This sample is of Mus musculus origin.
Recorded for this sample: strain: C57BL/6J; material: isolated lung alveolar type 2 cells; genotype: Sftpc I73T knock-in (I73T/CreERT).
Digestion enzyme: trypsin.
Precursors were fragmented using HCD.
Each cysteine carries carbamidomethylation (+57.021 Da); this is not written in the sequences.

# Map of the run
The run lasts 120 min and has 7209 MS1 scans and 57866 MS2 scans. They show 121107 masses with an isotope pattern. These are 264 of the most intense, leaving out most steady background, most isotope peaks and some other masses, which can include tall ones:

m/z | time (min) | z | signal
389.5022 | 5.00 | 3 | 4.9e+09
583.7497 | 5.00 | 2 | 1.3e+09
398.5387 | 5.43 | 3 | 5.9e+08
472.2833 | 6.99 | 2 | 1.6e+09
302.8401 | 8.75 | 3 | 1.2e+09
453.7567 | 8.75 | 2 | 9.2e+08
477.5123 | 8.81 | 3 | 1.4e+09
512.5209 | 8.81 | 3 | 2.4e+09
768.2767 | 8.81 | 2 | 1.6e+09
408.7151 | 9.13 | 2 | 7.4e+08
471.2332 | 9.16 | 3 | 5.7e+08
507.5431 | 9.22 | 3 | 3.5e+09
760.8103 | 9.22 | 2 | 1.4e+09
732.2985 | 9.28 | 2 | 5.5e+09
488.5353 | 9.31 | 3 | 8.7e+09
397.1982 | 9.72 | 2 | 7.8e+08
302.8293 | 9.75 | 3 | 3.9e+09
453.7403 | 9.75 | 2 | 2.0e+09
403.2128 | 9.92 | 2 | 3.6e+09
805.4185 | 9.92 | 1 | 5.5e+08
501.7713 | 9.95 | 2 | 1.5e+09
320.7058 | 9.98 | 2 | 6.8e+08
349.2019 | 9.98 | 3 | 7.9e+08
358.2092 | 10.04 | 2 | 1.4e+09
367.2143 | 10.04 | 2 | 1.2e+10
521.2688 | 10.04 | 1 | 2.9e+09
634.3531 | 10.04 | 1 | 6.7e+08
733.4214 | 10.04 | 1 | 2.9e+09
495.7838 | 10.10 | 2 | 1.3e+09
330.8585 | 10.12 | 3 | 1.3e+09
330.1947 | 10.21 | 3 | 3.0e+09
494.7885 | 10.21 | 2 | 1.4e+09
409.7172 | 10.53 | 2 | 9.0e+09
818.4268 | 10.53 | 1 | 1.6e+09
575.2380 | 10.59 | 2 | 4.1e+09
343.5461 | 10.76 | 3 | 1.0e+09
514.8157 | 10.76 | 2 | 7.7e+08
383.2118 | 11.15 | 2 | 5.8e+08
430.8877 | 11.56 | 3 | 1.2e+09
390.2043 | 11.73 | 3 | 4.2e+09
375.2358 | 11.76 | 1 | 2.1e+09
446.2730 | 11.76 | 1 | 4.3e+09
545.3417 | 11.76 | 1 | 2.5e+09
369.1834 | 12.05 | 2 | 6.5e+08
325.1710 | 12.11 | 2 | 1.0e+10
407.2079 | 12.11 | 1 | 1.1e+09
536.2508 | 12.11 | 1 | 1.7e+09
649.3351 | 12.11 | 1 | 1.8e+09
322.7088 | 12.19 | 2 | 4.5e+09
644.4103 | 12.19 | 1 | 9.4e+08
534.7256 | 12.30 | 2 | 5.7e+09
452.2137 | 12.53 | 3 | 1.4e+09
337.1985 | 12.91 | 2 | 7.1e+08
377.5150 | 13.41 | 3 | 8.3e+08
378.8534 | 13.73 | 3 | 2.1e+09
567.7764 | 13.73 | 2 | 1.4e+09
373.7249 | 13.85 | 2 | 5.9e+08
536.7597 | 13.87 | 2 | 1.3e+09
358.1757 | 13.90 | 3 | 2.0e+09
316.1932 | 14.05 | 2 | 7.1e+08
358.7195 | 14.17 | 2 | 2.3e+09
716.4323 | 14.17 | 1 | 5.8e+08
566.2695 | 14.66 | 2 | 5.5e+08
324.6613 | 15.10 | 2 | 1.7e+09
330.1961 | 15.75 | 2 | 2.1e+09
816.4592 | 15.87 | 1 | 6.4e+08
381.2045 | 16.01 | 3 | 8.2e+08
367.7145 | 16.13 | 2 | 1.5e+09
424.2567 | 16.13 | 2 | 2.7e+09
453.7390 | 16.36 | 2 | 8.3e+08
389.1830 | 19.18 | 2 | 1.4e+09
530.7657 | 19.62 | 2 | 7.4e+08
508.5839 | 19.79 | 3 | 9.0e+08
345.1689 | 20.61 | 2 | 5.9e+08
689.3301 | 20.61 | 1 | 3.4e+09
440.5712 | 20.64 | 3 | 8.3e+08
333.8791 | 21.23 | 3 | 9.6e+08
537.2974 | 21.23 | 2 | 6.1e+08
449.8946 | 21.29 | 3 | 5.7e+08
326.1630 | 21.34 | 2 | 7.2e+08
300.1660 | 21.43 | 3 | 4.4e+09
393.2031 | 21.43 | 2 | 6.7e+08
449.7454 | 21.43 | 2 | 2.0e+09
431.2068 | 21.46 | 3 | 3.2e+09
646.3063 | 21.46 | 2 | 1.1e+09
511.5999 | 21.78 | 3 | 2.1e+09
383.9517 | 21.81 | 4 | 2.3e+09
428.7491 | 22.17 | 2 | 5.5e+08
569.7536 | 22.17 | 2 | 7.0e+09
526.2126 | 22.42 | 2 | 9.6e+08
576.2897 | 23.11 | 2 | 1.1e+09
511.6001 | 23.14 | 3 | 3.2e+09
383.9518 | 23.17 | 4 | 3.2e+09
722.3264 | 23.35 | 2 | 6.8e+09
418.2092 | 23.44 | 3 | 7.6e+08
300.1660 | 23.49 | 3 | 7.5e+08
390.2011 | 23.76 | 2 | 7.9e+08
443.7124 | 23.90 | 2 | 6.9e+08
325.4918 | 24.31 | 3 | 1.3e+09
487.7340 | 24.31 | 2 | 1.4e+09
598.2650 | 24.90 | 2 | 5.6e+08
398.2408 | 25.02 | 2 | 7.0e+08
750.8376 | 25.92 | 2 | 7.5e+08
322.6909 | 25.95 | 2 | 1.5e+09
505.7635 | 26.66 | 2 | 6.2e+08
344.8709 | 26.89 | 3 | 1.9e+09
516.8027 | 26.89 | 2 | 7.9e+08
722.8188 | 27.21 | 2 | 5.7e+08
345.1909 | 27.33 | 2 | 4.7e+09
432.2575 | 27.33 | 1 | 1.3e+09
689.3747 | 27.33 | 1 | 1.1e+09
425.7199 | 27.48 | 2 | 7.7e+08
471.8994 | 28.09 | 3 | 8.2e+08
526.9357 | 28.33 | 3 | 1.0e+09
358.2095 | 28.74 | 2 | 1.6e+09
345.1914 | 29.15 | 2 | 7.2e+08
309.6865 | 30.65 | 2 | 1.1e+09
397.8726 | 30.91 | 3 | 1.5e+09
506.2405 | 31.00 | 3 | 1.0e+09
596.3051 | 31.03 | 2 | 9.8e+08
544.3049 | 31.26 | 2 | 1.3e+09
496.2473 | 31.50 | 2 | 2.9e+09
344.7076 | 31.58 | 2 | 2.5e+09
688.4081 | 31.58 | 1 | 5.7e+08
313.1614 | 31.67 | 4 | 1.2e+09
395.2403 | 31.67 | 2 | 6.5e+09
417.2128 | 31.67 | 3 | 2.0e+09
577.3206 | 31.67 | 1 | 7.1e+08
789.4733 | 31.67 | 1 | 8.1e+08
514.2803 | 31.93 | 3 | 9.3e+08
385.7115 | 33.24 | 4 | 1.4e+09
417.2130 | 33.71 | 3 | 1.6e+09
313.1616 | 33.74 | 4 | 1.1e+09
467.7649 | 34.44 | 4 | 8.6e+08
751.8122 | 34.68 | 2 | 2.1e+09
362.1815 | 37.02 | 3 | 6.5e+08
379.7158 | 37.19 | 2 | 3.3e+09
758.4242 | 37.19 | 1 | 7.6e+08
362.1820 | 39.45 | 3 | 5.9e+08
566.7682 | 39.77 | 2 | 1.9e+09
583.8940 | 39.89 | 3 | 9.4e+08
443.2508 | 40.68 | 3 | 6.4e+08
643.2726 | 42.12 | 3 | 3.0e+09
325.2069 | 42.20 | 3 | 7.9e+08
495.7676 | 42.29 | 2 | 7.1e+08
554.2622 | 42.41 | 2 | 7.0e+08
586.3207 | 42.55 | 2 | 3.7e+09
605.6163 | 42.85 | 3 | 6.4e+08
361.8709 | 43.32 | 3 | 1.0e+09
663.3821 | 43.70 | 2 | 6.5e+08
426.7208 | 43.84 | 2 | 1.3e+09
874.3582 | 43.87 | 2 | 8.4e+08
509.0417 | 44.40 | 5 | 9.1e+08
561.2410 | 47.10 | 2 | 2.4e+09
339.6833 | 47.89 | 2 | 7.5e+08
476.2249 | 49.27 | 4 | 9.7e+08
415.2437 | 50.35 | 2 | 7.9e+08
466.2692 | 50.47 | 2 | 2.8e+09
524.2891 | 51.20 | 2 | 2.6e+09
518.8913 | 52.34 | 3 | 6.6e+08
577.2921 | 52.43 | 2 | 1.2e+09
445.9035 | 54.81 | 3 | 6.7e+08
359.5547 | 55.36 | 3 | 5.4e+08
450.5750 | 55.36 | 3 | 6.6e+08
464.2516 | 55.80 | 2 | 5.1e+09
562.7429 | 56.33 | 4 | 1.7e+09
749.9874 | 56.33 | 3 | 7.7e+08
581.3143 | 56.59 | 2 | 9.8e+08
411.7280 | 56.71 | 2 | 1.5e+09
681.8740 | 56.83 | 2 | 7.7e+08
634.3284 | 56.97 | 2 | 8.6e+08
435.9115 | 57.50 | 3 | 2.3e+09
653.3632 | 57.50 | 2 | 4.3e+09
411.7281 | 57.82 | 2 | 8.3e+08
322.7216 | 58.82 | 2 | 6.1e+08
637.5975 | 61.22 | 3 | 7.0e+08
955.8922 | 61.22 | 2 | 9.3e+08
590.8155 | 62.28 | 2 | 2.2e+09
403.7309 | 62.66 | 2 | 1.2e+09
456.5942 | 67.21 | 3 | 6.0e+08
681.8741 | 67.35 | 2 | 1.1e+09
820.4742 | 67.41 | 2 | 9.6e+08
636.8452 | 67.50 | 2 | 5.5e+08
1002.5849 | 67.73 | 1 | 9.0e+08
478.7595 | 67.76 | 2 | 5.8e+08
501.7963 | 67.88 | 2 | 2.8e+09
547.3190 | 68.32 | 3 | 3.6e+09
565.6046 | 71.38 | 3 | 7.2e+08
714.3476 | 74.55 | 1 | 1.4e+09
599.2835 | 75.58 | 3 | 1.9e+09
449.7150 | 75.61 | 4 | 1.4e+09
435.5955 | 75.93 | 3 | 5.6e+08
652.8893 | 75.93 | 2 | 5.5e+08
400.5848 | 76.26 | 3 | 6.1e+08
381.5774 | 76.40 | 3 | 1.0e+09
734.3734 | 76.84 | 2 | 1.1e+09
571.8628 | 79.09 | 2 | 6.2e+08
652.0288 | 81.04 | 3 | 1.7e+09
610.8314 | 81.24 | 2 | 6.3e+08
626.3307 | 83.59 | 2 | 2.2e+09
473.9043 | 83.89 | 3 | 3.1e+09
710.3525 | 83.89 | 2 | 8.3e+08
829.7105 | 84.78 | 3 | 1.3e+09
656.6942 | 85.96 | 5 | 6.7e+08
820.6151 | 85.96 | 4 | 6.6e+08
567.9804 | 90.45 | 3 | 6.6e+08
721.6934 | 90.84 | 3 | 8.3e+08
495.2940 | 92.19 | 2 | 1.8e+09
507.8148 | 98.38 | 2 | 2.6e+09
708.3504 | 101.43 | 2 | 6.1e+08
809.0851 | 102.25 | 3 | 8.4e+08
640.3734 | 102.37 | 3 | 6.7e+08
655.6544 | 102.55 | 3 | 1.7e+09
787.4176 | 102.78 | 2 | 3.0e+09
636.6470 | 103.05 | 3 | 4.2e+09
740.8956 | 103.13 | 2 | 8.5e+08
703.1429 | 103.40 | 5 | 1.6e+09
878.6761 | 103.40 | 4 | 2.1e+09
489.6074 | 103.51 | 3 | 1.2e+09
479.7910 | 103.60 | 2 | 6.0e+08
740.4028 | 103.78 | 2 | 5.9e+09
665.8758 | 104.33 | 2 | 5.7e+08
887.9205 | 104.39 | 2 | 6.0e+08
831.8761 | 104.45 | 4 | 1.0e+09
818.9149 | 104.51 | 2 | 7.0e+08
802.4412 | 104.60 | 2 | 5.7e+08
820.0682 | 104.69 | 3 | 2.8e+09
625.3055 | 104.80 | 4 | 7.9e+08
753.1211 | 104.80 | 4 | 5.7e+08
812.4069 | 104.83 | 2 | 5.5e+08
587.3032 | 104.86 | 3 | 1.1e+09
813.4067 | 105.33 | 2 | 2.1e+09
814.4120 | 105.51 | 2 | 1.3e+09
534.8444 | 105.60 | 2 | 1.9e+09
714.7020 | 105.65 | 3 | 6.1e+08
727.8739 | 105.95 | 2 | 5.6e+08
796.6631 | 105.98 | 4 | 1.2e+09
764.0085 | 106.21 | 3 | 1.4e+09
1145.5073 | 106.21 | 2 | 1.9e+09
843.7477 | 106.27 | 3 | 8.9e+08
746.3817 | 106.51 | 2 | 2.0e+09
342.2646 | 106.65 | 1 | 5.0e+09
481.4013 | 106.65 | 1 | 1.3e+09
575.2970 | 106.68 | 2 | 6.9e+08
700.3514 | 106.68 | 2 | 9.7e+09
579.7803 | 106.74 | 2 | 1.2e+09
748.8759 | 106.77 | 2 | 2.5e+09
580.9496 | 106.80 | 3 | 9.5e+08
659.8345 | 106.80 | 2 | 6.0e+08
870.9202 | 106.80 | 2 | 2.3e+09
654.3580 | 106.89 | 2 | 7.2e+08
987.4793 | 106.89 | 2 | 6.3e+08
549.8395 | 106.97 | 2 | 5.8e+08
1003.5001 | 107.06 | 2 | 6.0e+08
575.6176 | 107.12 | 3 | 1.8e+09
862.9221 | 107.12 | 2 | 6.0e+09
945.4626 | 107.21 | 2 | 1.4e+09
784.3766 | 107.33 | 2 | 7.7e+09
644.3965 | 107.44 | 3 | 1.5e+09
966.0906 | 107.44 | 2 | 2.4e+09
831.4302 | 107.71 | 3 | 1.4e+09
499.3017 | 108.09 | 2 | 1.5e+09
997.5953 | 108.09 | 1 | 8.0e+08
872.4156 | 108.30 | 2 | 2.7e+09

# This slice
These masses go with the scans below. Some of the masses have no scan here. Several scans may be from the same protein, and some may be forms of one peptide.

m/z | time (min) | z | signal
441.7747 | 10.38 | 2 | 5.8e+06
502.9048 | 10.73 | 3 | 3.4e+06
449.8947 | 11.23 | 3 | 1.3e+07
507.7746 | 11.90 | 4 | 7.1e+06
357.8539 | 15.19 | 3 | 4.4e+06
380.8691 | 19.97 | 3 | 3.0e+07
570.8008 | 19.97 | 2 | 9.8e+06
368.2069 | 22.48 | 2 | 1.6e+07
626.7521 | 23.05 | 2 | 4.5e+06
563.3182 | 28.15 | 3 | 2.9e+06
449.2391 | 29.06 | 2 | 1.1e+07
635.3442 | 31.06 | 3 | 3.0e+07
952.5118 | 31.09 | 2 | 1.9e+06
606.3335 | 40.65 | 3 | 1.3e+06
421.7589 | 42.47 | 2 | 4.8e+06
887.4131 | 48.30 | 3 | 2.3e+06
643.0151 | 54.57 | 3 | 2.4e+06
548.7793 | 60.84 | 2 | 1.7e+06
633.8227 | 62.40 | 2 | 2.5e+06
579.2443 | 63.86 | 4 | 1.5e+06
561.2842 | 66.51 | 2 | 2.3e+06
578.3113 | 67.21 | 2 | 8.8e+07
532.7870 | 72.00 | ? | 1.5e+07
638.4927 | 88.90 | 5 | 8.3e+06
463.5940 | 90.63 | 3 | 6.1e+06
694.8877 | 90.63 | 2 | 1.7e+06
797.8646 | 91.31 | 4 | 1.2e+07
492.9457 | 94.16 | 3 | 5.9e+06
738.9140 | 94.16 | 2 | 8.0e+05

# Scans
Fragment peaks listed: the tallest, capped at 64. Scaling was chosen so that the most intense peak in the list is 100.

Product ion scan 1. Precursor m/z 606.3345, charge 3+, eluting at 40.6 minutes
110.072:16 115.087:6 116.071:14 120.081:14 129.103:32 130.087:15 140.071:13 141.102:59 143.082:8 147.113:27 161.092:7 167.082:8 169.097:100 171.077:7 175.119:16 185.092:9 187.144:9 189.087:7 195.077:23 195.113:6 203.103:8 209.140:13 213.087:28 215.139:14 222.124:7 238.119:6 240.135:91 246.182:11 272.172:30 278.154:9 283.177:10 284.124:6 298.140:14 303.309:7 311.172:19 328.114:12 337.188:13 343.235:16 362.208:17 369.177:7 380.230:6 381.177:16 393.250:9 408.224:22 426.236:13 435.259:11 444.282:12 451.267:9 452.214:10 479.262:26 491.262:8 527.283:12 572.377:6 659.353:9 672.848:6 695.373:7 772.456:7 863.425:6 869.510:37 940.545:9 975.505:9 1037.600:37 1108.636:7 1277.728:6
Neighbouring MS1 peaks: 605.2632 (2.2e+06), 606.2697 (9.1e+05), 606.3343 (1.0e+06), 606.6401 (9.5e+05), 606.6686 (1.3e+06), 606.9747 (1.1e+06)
Peak labels:
* 240.135 = int. APA
* 1037.600 = y10
* 869.510 = y8
* 129.103 = y1-H2O
* 213.087 = b2-H2O
* 147.113 = y1
* 479.262 = int. PAAPAA
* 408.224 = int. PAAPA
* 311.172 = int. APAA
* 381.177 = b4-H2O
* 343.235 = y3
* 130.087 = y1-NH3
* 298.140 = int. PAE
* 337.188 = int. PAAP
* 426.236 = int. PAEK
* 444.282 = y4
* 527.283 = int. PAEKT
* 246.182 = y2
* 435.259 = y8^2+
* 452.214 = b5-H2O
* 940.545 = y9
* 203.103 = a2
* 1108.636 = y11
* 369.177 = int. APAE
* 772.456 = y7
* 284.124 = b3-H2O
* 572.377 = y5
Likeliest peptide: ETAPAAPAAPAPAEKTPVK (0.99)
Source protein: Histone H1.4 (H1-4, P43274)

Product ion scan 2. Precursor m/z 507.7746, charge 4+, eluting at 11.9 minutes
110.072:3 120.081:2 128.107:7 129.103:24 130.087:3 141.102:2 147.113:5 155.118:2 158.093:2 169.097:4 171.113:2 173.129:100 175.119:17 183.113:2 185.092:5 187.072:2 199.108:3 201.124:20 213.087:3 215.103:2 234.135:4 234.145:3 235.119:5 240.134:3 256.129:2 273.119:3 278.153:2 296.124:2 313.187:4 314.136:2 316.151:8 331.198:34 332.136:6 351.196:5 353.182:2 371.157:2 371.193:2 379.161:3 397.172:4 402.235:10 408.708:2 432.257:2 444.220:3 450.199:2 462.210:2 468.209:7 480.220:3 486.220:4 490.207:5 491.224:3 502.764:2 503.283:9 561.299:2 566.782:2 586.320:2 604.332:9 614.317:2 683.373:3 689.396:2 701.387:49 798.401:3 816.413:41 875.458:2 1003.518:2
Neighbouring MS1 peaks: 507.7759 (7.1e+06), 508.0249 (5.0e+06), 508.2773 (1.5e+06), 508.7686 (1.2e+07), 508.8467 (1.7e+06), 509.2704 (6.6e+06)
Peak labels:
* 175.119 = y1
* 566.782 = y10^2+
* 561.299 = y4
* 689.396 = y5
* 158.093 = y1-NH3
* 875.458 = y7
* 432.257 = y3
* 1003.518 = y9
Likeliest peptide: IKPAATSQVEGAGEKEKER (0.90)
Source protein: Zinc finger protein 512 (Znf512, Q69Z99)
Apparently also in the isolation window: TVDPTTAPSK (2+), giving y1 147.113, b2 201.124, y2 234.145, b3 316.151, y3 331.198, y4 402.235, y5 503.283, y6 604.332, y7 701.387, y8 816.413

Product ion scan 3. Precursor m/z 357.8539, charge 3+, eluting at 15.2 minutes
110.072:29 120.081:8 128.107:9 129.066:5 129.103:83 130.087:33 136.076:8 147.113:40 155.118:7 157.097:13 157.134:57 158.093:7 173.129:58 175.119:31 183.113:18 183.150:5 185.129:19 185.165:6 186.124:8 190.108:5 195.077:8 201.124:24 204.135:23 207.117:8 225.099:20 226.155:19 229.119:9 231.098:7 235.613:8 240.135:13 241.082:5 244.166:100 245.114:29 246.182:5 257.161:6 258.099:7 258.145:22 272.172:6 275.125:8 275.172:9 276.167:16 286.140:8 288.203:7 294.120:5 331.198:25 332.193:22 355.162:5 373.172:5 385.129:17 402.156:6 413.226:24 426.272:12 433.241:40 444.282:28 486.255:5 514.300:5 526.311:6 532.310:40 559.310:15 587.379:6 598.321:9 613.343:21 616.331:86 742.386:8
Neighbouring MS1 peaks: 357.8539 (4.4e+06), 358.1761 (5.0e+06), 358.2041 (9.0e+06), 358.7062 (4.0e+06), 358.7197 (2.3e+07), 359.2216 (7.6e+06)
Peak labels:
* 173.129 = a2
* 175.119 = y1
* 110.072 = imm. H
* 201.124 = b2
* 413.226 = y3
* 613.343 = y5
* 183.113 = b2-H2O
* 276.167 = y2
* 207.117 = y3^2+
* 742.386 = y6
* 158.093 = y1-NH3
* 526.311 = y4
Likeliest peptide: TVEESLHTR (0.99)
Source protein: Calcium and integrin-binding protein 1 (Cib1, Q9Z0F4)
Apparently also in the isolation window: ALVTGAGK (2+), giving y1 147.113, b2 185.129, y2 204.135, y3 275.172, y4 332.193, y5 433.241, y6 532.310

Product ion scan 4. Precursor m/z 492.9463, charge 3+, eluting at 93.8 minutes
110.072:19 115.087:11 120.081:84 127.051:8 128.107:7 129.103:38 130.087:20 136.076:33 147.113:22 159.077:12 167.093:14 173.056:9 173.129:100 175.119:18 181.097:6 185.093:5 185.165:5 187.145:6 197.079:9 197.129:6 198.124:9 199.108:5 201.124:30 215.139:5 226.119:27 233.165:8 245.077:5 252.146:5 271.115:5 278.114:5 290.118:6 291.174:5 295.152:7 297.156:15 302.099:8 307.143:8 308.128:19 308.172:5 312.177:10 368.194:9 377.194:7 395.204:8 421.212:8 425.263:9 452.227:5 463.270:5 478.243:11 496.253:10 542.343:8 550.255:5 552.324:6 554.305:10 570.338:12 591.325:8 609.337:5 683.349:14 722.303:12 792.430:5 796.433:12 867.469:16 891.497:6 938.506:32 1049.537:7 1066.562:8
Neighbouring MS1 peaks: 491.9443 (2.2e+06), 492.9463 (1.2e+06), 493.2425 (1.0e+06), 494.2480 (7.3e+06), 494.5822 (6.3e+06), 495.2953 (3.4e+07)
Peak labels:
* 173.129 = a2
* 938.506 = y8
* 201.124 = b2
* 110.072 = imm. H
* 175.119 = y1
* 867.469 = y7
* 297.156 = int. PQA
* 683.349 = y5
* 796.433 = y6
* 554.305 = y4
* 312.177 = y2
* 368.194 = int. PQAA
* 425.263 = y3
* 1066.562 = y9
* 1049.537 = y9-NH3
* 295.152 = y2-NH3
Likeliest peptide: SILPQAALEEIHR (0.99)
Source protein: Short-chain dehydrogenase/reductase 3 (Dhrs3, O88876)

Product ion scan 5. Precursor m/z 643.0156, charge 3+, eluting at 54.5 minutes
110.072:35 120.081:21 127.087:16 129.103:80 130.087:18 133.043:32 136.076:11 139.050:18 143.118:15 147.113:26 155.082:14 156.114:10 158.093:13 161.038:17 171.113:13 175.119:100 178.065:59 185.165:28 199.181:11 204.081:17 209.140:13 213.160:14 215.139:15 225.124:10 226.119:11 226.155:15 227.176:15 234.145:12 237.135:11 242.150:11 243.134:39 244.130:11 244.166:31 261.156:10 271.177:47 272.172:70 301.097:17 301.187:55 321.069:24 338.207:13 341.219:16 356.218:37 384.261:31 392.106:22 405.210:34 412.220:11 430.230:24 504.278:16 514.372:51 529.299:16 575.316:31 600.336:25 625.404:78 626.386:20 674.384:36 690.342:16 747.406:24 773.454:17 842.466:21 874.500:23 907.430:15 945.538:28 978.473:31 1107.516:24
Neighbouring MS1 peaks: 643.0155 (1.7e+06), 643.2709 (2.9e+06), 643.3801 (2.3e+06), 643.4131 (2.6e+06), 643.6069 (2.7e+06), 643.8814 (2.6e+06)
Peak labels:
* 129.103 = y1-H2O
* 147.113 = y1
* 130.087 = y1-NH3
* 690.342 = y7
* 143.118 = a2
* 171.113 = b2
* 234.145 = y2
* 412.220 = b5
Likeliest peptide: LGGPSASLRPLTSPSANSSK (0.90)
Source protein: Tether containing UBX domain for GLUT4 (Aspscr1, Q8VBT9)
Apparently also in the isolation window: CCAADDKEACFAVEGPK (3+), giving y2 244.166, y3 301.187, b2 321.069, b3 392.106, y4 430.230, y5 529.299, y6 600.336, y7 747.406, y8 907.430, y9 978.473, y10 1107.516

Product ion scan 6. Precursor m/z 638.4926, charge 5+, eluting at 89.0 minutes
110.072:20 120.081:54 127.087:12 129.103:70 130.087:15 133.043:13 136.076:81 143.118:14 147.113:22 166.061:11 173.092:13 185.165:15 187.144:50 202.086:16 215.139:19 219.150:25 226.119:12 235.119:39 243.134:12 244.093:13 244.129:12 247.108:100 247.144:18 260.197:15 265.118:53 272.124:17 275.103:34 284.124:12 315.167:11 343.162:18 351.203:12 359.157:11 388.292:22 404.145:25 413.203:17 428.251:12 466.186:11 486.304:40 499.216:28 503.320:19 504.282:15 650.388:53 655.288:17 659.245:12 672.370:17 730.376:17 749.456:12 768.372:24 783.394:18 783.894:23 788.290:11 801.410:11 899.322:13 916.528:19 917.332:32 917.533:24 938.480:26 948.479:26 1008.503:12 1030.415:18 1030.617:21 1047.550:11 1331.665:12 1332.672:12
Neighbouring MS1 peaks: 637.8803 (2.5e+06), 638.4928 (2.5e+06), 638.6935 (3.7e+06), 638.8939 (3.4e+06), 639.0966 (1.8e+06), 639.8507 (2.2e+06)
Peak labels: nothing assigned
Likeliest peptide: not identified

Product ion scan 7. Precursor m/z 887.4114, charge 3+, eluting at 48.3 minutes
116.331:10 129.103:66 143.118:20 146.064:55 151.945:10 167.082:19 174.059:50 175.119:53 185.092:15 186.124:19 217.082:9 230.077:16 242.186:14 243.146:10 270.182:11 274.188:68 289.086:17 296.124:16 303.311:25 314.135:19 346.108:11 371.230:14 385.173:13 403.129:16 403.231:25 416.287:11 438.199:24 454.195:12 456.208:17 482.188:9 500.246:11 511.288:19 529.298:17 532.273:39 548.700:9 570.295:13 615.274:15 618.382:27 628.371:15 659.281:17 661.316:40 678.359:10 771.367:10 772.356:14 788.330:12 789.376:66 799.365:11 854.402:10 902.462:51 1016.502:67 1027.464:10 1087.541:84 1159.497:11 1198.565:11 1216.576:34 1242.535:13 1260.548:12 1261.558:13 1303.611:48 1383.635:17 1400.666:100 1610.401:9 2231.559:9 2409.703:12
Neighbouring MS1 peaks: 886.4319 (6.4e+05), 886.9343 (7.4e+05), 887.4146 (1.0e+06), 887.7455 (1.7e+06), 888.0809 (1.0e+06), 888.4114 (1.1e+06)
Peak labels:
* 1400.666 = y12
* 1087.541 = y9
* 274.188 = y2
* 1016.502 = y8
* 789.376 = y6
* 175.119 = y1
* 902.462 = y7
* 1303.611 = y11
* 661.316 = y5
* 532.273 = y4
* 1216.576 = y10
* 403.231 = y3
* 167.082 = int. PS-H2O
* 314.135 = int. PSE
* 1383.635 = y12-NH3
* 296.124 = int. PSE-H2O
* 185.092 = int. PS
* 772.356 = y6-NH3
* 385.173 = int. PSEA
* 788.330 = b8
* 500.246 = y8-NH3^2+
* 1198.565 = y10-H2O
* 771.367 = y6-H2O
* 243.146 = int. K[Carbamyl]A
* 1027.464 = b10-H2O
* 217.082 = int. SE
Likeliest peptide: MNGGGK[Carbamyl]AEKENTPSEANLQEEEVR (0.50) or [Carbamyl]-MNGGGKAEKENTPSEANLQEEEVR (0.25) or MNGGGKAEK[Carbamyl]ENTPSEANLQEEEVR (0.10)
The peaks do not settle the modification site.
Source protein: RNA-binding protein with multiple splicing (Rbpms, Q9WVB0)

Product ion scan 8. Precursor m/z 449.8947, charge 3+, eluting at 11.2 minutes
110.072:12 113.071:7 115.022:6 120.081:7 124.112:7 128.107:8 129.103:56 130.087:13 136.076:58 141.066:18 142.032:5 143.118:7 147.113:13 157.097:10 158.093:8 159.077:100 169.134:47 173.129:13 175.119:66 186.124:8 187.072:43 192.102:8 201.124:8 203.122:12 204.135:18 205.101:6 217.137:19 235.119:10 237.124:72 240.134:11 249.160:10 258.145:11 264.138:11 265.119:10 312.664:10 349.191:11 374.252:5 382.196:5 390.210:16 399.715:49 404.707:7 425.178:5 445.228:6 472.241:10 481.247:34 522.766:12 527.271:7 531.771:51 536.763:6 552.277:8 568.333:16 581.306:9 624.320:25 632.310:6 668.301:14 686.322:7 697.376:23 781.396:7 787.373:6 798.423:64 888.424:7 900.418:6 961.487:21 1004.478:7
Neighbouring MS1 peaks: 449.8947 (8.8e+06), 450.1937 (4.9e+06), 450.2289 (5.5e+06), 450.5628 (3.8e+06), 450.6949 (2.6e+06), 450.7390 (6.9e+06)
Peak labels:
* 129.103 = y1-H2O
* 217.137 = a2
* 204.135 = y2
* 130.087 = y1-NH3
* 147.113 = y1
* 552.277 = y10^2+
* 186.124 = y2-H2O
* 1004.478 = y9
* 787.373 = b7
* 445.228 = y8^2+
Likeliest peptide: LMVDGDRNKDGK (0.90)
Source protein: Plastin-3 (Pls3, Q99K51)

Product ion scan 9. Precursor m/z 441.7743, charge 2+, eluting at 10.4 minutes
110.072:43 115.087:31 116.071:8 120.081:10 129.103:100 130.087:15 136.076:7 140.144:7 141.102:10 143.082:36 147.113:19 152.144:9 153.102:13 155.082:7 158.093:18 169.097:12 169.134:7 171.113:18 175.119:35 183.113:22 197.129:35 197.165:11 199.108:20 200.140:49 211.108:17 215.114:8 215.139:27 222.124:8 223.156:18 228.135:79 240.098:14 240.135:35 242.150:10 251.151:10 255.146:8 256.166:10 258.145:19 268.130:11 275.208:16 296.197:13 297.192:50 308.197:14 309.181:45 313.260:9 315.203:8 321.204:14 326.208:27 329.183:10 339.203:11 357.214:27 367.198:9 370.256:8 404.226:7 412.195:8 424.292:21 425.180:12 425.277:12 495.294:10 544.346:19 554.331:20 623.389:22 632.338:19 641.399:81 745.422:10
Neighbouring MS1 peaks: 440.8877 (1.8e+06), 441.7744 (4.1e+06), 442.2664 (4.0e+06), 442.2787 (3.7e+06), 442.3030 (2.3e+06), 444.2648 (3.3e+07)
Peak labels:
* 129.103 = y1-H2O
* 641.399 = y6
* 297.192 = int. PAK
* 143.082 = b2
* 115.087 = a2
* 623.389 = y6-H2O
* 147.113 = y1
* 544.346 = y5
* 275.208 = y2
* 130.087 = y1-NH3
* 321.204 = y6^2+
* 339.203 = b4
* 242.150 = b3
* 495.294 = int. PTPAK
* 367.198 = int. PTPA
Likeliest peptide: AAVPTPAKK (0.98)
Source protein: Nucleolin (Ncl, P09405)

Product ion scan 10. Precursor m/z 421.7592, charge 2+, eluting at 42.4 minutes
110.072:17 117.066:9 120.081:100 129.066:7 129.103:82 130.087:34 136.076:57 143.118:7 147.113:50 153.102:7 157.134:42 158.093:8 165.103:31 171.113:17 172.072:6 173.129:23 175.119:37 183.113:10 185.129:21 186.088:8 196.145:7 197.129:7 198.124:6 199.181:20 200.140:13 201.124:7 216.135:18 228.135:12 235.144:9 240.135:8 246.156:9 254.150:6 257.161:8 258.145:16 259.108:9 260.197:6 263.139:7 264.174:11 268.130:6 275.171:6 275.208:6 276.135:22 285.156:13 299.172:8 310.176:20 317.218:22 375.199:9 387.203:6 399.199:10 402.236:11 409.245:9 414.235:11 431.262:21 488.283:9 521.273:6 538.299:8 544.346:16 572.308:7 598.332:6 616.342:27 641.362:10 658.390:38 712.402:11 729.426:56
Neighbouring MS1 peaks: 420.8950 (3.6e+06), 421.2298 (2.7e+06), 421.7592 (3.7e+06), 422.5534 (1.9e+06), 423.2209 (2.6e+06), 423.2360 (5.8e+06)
Peak labels:
* 129.103 = y1-H2O
* 729.426 = y7
* 147.113 = y1
* 157.134 = a2
* 658.390 = y6
* 130.087 = y1-NH3
* 317.218 = y3
* 431.262 = y4
* 185.129 = b2
* 216.135 = y4^2+
* 544.346 = y5
* 285.156 = int. LNG
* 712.402 = y7-NH3
* 414.235 = y4-NH3
* 641.362 = y6-NH3
* 399.199 = int. NLNG
* 299.172 = b3
* 260.197 = y2
Likeliest peptide: IANLNGLK (0.99)
Source protein: Dynein axonemal light chain 1 (Dnal1, Q05A62)

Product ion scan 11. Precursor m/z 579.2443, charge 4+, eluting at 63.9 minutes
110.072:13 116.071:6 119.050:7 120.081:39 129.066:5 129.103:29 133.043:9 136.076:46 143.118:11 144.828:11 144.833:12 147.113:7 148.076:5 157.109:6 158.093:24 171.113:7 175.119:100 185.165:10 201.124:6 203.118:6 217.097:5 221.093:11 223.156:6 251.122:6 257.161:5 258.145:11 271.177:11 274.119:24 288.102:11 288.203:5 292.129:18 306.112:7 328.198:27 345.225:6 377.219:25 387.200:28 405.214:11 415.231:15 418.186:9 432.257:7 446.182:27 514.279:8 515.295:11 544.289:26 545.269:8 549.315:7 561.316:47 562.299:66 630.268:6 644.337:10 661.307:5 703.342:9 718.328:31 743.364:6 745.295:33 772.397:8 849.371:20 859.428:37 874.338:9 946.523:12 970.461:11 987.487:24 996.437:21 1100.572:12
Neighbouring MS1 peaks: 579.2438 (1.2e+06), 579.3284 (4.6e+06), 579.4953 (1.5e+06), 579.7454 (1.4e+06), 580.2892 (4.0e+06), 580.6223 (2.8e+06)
Peak labels:
* 175.119 = y1
* 120.081 = imm. F
* 745.295 = b6
* 718.328 = y6
* 446.182 = b3
* 158.093 = y1-NH3
* 996.437 = y8
* 849.371 = y7
* 110.072 = imm. H
* 418.186 = a3
* 133.043 = imm. C(cam)
* 874.338 = b7
* 157.109 = y1-H2O
* 630.268 = b5
* 661.307 = y5
Likeliest peptide: RECPSDECGAGVFMGSHFDR (0.90)
Source protein: Ubiquitin-ribosomal protein eS31 fusion protein (Rps27a, P62983)

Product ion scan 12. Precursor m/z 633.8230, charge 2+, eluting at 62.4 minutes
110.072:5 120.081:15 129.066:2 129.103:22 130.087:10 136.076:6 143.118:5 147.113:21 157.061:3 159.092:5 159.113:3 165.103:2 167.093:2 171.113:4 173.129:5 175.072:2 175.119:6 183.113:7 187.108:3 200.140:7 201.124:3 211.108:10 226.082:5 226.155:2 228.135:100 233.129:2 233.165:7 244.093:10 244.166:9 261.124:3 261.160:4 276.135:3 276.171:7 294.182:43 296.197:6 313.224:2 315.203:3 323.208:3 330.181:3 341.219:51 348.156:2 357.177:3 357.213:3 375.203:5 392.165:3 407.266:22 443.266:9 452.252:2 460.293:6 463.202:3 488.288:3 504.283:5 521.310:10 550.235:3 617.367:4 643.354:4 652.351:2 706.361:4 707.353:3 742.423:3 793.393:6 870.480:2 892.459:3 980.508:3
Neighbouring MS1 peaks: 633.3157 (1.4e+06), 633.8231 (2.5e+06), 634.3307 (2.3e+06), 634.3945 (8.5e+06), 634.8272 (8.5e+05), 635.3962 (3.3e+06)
Peak labels:
* 129.103 = y1-H2O
* 147.113 = y1
* 130.087 = y1-NH3
* 244.093 = b3-H2O
* 244.166 = y2
* 136.076 = imm. Y
* 793.393 = y7
* 706.361 = y6
* 892.459 = y8
* 357.177 = b4-H2O
* 157.061 = b2-H2O
* 315.203 = y3
* 226.155 = y2-H2O
* 175.072 = b2
Likeliest peptide: SSSLVSPYMAPK (0.99)
Source protein: Nucleoside diphosphate kinase homolog 7 (Nme7, Q9QXL8)

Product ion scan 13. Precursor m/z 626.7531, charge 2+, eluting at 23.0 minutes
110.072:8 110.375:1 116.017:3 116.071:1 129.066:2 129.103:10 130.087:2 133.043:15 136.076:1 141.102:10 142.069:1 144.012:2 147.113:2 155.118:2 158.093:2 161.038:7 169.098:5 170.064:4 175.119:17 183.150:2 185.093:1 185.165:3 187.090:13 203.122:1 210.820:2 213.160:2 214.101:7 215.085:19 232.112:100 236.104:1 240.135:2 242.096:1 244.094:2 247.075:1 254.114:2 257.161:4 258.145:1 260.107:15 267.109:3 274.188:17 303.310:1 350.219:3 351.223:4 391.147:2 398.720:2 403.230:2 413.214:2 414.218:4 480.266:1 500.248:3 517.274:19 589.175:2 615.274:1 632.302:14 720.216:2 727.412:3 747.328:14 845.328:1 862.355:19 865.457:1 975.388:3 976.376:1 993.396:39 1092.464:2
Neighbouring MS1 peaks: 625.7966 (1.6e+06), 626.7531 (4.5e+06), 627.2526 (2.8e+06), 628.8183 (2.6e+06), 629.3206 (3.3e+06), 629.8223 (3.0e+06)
Peak labels:
* 232.112 = a2
* 993.396 = y8
* 517.274 = y4
* 862.355 = y7
* 175.119 = y1
* 274.188 = y2
* 260.107 = b2
* 133.043 = a1
* 747.328 = y6
* 632.302 = y5
* 257.161 = y2-NH3
* 500.248 = y4-NH3
* 975.388 = y8-H2O
* 158.093 = y1-NH3
* 403.230 = y3
* 391.147 = b3
* 1092.464 = y9
* 244.094 = int. NE
* 845.328 = y7-NH3
* 976.376 = y8-NH3
* 615.274 = y5-NH3
* 242.096 = b2-H2O
* 247.075 = int. MD
Likeliest peptide: CVMDDDNEVR (0.99)
Source protein: Coatomer subunit gamma-1 (Copg1, Q9QZE5)

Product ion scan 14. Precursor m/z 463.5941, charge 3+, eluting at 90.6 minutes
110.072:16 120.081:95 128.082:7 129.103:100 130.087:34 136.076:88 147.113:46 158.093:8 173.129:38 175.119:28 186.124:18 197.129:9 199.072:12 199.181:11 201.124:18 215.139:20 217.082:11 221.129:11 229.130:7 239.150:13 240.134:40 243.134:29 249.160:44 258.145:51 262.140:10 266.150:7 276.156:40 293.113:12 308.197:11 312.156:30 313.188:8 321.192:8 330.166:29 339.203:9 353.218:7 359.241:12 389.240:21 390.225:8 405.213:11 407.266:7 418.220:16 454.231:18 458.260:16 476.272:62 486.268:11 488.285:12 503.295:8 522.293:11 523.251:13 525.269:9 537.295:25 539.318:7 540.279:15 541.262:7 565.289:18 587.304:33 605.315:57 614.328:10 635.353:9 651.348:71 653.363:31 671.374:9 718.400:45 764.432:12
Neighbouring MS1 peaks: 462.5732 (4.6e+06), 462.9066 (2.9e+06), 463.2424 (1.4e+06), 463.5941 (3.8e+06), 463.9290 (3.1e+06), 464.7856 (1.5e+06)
Peak labels:
* 129.103 = y1-H2O
* 476.272 = y4
* 605.315 = y5
* 258.145 = y2-H2O
* 147.113 = y1
* 718.400 = y6
* 240.134 = b2-NH3
* 276.156 = y2
* 130.087 = y1-NH3
* 587.304 = y5-H2O
* 653.363 = b6-H2O
* 312.156 = int. LES-H2O
* 330.166 = int. LES
* 389.240 = y3
* 454.231 = b4-NH3
* 458.260 = y4-H2O
* 540.279 = b5-H2O
* 239.150 = b2-H2O
* 671.374 = b6
* 339.203 = b3-NH3
* 541.262 = b5-NH3
Likeliest peptide: QKVDSLLESLEK (0.99)
Source protein: Heterogeneous nuclear ribonucleoproteins C1/C2 (Hnrnpc, Q9Z204)
Apparently also in the isolation window: YLYEIAR (2+), giving y1 175.119, y3 359.241, y4 488.285, y5 651.348, y6 764.432

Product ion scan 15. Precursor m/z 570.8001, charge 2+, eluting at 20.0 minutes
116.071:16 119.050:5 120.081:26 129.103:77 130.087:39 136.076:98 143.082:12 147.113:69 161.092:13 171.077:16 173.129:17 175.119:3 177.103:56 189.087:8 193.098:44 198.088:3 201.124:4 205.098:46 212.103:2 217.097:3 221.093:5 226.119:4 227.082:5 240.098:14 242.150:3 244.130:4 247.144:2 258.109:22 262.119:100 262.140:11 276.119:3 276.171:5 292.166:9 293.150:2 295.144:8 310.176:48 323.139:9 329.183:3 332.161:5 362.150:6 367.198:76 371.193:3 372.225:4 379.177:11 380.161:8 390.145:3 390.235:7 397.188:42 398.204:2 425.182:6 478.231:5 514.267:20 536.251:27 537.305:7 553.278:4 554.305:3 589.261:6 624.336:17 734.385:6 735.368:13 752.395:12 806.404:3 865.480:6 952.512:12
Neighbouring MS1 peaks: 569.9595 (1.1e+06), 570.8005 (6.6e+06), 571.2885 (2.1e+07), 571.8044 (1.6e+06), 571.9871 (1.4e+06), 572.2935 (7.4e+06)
Peak labels:
* 129.103 = y1-H2O
* 147.113 = y1
* 130.087 = y1-NH3
* 120.081 = imm. F
* 258.109 = b3-H2O
* 624.336 = y5
* 171.077 = b2-H2O
* 735.368 = y6-NH3
* 161.092 = a2
* 752.395 = y6
* 952.512 = y8
* 262.140 = y2
* 189.087 = b2
* 390.235 = y3
* 537.305 = y4
* 734.385 = y6-H2O
* 865.480 = y7
* 478.231 = int. SFKD
* 244.130 = y2-H2O
* 372.225 = y3-H2O
* 371.193 = b4-H2O
* 276.119 = b3
* 329.183 = int. SIQ
Likeliest peptide: STSIQSFKDK (0.99)
Source protein: Plastin-3 (Pls3, Q99K51)

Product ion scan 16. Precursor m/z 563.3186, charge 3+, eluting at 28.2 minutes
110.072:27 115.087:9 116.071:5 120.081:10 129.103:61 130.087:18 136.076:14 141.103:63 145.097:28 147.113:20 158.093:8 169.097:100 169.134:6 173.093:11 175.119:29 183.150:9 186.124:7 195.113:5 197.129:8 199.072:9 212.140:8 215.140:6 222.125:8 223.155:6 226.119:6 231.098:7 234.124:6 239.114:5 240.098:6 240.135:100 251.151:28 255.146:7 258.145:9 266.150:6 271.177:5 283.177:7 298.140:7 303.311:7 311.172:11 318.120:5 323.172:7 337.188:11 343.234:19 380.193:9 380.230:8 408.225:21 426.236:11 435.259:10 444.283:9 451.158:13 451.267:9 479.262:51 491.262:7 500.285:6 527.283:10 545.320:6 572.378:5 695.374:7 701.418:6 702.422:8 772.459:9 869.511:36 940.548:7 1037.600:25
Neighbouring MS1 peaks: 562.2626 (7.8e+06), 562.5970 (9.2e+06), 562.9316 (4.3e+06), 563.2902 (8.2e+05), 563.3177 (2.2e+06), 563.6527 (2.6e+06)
Compared with scan 1, the neutral mass is about 129.05 Da lighter. Shared peaks include that scan's y3, y4, y5, y7, y8, y8^2+, y9 and y10.
Peak labels:
* 240.135 = int. APA
* 129.103 = y1-H2O
* 479.262 = int. PAAPAA
* 869.511 = y8
* 145.097 = a2
* 1037.600 = y10
* 408.225 = int. PAAPA
* 147.113 = y1
* 343.234 = y3
* 130.087 = y1-NH3
* 311.172 = int. APAA
* 173.093 = b2
* 426.236 = int. PAEK
* 337.188 = int. PAAP
* 435.259 = y8^2+
* 527.283 = int. PAEKT
* 772.459 = y7
* 444.283 = y4
* 491.262 = b6-H2O
* 940.548 = y9
* 298.140 = int. PAE
* 323.172 = b4-H2O
* 266.150 = int. PAP
* 701.418 = y6
* 572.378 = y5
Likeliest peptide: TAPAAPAAPAPAEKTPVK (0.99)
Source protein: Histone H1.4 (H1-4, P43274)

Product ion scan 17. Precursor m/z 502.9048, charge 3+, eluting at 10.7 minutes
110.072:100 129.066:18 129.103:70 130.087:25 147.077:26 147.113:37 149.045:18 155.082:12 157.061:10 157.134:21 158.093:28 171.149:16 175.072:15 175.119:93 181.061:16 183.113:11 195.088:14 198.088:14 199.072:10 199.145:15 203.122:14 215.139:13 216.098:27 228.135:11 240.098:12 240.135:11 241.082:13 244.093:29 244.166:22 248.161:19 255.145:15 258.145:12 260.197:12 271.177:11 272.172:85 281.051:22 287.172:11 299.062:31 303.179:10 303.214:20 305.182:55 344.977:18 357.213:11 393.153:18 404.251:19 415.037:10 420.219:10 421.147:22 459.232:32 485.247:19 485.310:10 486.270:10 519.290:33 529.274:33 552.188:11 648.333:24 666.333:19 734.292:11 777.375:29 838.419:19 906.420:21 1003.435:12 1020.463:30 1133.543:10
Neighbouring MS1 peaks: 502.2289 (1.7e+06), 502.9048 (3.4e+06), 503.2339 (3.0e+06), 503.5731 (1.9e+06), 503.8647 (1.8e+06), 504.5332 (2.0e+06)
Peak labels:
* 129.103 = y1-H2O
* 147.113 = y1
* 519.290 = y4
* 1020.463 = y8
* 777.375 = y6
* 147.077 = a2
* 130.087 = y1-NH3
* 648.333 = y5
* 906.420 = y7
* 303.214 = y2
* 175.072 = b2
* 1003.435 = y8-NH3
* 1133.543 = y9
* 157.061 = b2-H2O
Likeliest peptide: SSQALNEEESERK (0.90)
Source protein: Transmembrane protein 176B (Tmem176b, Q9R1Q6)

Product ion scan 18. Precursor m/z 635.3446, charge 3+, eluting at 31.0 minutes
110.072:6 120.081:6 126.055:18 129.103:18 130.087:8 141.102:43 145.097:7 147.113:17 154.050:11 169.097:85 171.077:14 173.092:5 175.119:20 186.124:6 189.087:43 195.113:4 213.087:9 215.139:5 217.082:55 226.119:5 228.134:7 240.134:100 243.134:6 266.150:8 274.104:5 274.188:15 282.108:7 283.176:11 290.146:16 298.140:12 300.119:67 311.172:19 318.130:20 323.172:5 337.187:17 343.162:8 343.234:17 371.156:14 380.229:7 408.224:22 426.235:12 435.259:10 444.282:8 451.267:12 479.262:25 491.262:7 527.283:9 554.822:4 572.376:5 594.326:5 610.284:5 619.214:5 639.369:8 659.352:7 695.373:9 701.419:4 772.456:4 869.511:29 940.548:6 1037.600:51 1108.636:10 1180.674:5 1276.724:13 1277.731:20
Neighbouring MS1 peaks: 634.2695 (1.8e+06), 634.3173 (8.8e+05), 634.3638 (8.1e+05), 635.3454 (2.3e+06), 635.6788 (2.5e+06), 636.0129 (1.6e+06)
Relative to scan 1, the neutral mass is about 87.03 Da heavier. The peaks in common include that scan's y4, y5, y7, y8, y8^2+, y9, y10 and y11.
Peak labels:
* 240.134 = int. APA
* 300.119 = b3-H2O
* 217.082 = b2
* 1037.600 = y10
* 189.087 = a2
* 869.511 = y8
* 479.262 = int. PAAPAA
* 408.224 = int. PAAPA
* 318.130 = b3
* 1277.731 = y13 isotope
* 311.172 = int. APAA
* 129.103 = y1-H2O
* 343.234 = y3
* 147.113 = y1
* 337.187 = int. PAAP
* 371.156 = b4-H2O
* 1276.724 = y13
* 426.235 = int. PAEK
* 298.140 = int. PAE
* 435.259 = y8^2+
* 1108.636 = y11
* 527.283 = int. PAEKT
* 266.150 = int. PAP
* 444.282 = y4
* 130.087 = y1-NH3
* 940.548 = y9
* 572.376 = y5
* 594.326 = int. PAPAEK
* 610.284 = b7-H2O
* 701.419 = y6
* 554.822 = y11^2+
* 772.456 = y7
Likeliest peptide: SETAPAAPAAPAPAEKTPVK (0.99)
Source protein: Histone H1.4 (H1-4, P43274)

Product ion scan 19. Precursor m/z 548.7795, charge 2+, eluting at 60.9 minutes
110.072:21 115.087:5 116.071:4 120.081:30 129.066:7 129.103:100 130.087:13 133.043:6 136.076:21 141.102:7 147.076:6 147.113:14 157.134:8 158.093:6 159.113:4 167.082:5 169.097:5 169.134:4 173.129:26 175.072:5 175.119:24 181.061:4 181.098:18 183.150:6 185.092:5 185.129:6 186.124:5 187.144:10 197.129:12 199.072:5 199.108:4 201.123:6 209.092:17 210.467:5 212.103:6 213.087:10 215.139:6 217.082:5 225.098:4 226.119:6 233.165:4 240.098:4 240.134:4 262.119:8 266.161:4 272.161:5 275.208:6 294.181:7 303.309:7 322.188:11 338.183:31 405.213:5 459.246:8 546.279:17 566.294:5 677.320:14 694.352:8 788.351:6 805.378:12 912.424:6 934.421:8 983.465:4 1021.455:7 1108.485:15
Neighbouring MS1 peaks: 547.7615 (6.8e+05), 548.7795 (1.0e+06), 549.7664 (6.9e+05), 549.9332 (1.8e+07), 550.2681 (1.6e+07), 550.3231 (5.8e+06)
Peak labels:
* 338.183 = y2
* 175.119 = y1
* 136.076 = imm. Y
* 677.320 = y5-NH3
* 157.134 = a2
* 694.352 = y5
* 912.424 = y7
* 185.129 = b2
* 158.093 = y1-NH3
* 566.294 = y4
* 272.161 = b3
* 983.465 = y8
Likeliest peptide: LASMQLDYR (0.99)
Source protein: Cation-independent mannose-6-phosphate receptor (Igf2r, Q07113)

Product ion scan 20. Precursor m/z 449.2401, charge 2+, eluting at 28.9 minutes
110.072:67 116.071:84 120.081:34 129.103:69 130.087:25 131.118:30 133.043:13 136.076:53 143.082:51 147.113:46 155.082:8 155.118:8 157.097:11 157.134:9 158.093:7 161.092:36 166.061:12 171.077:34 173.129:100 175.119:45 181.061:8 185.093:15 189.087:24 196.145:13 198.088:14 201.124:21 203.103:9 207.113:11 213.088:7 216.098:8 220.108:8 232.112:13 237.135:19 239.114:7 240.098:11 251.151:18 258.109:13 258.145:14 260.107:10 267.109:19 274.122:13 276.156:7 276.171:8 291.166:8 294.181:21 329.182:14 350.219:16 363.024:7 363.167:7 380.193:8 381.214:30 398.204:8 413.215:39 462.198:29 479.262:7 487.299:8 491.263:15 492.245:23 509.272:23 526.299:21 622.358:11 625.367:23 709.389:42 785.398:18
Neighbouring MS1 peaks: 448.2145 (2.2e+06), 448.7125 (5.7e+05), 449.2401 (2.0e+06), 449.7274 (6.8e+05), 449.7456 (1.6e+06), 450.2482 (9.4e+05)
Compared with scan 15, this peptide measures about 243.12 Da lighter. The peaks in common include scan 15's b2 and y1. Moved by the same mass: scan 15's y4 to 294.181 (y2 here), y5 to 381.214 (y3 here), y6 to 509.272 (y4 here), y7 to 622.358 (y5 here), y8 to 709.389 (y6 here).
Peak labels:
* 129.103 = y1-H2O
* 147.113 = y1
* 709.389 = y6
* 161.092 = a2
* 120.081 = imm. F
* 171.077 = b2-H2O
* 381.214 = y3
* 130.087 = y1-NH3
* 189.087 = b2
* 492.245 = y4-NH3
* 509.272 = y4
* 294.181 = y2
* 491.263 = y4-H2O
* 329.182 = int. SIQ
* 258.109 = b3-H2O
* 622.358 = y5
* 276.171 = y2-H2O
* 363.167 = int. QSF
Likeliest peptide: STSIQSFK (0.99)
Source protein: Plastin-3 (Pls3, Q99K51)
Apparently also in the isolation window: LCVLHEK (2+), giving b2 274.122, y2 276.156, y3 413.215, y4 526.299, y5 625.367, y6 785.398

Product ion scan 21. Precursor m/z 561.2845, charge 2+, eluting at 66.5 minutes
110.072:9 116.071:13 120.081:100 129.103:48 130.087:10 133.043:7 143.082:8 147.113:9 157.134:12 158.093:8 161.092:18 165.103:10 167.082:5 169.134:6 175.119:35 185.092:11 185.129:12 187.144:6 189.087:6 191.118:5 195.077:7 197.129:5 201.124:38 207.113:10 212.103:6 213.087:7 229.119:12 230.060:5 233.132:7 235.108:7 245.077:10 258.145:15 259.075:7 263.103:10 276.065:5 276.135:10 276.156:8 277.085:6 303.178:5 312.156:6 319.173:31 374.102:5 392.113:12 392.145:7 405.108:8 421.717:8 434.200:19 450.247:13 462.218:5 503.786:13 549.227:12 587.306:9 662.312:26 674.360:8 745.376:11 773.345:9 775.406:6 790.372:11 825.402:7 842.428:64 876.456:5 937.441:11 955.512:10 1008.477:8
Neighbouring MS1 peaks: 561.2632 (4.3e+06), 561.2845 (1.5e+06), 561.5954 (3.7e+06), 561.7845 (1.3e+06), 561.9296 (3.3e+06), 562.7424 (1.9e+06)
Peak labels:
* 120.081 = imm. F
* 175.119 = y1
* 319.173 = y3
* 662.312 = y6
* 434.200 = y4
* 185.129 = b2
* 157.134 = a2
* 549.227 = y5
* 937.441 = y8
* 790.372 = y7
* 773.345 = y7-NH3
* 1008.477 = y9
* 158.093 = y1-NH3
Likeliest peptide: IAFQLDDGSR (0.99)
Source protein: Tether containing UBX domain for GLUT4 (Aspscr1, Q8VBT9)

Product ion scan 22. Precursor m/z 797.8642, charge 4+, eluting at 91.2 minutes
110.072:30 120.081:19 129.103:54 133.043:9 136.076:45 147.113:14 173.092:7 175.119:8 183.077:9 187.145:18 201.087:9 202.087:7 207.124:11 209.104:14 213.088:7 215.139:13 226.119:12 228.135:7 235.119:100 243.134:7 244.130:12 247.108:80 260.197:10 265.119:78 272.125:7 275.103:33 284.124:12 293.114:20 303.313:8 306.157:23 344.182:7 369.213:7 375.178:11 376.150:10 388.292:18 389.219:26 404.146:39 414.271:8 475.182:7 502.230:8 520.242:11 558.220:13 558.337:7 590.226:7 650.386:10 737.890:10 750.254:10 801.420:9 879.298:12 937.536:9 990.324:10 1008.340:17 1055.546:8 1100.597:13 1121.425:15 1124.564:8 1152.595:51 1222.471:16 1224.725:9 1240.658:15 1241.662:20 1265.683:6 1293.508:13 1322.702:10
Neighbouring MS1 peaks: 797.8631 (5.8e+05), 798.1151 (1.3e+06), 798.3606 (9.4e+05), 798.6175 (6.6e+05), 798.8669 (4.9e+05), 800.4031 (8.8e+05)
Peak labels: nothing assigned
Likeliest peptide: no reliable match

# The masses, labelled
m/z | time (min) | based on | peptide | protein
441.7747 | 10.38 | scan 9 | AAVPTPAKK | Ncl
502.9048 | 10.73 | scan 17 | SSQALNEEESERK | Tmem176b
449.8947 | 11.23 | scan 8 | LMVDGDRNKDGK | Pls3
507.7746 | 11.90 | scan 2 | IKPAATSQVEGAGEKEKER | Znf512
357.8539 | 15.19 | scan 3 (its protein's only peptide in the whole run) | TVEESLHTR | Cib1 (rests on one peptide)
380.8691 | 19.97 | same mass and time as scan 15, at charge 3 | STSIQSFKDK | Pls3
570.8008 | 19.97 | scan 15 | STSIQSFKDK | Pls3
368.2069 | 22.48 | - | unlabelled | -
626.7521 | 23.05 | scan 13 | CVMDDDNEVR | Copg1
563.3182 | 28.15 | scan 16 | TAPAAPAAPAPAEKTPVK | H1-4
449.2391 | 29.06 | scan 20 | STSIQSFK | Pls3
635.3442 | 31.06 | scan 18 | SETAPAAPAAPAPAEKTPVK | H1-4
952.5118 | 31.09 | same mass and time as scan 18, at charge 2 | SETAPAAPAAPAPAEKTPVK | H1-4
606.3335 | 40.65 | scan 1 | ETAPAAPAAPAPAEKTPVK | H1-4
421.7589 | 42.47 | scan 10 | IANLNGLK | Dnal1
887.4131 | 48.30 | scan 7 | MNGGGK[Carbamyl]AEKENTPSEANLQEEEVR (site uncertain) | Rbpms
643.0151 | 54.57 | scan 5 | LGGPSASLRPLTSPSANSSK | Aspscr1
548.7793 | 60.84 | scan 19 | LASMQLDYR | Igf2r
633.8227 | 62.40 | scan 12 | SSSLVSPYMAPK | Nme7
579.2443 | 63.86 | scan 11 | RECPSDECGAGVFMGSHFDR | Rps27a
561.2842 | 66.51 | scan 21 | IAFQLDDGSR | Aspscr1
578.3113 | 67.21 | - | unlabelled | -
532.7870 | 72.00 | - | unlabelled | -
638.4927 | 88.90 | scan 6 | unlabelled | -
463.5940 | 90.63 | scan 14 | QKVDSLLESLEK | Hnrnpc
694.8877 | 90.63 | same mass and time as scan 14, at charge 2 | QKVDSLLESLEK | Hnrnpc
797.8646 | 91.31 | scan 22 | unlabelled | -
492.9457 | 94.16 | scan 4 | SILPQAALEEIHR | Dhrs3
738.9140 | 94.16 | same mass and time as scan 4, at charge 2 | SILPQAALEEIHR | Dhrs3

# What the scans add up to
- Scans 1, 16 and 18: 3 peptides of Histone H1.4 (H1-4, P43274). These scans cover residues 2-21 of its 219 residues.
- Scans 5 and 21: 2 peptides of Tether containing UBX domain for GLUT4 (Aspscr1, Q8VBT9). These scans cover residues 94-103 and 267-286 of its 550 residues.
- Scans 8, 15 and 20: 3 peptides of Plastin-3 (Pls3, Q99K51). These scans cover residues 60-71 and 538-547 of its 630 residues.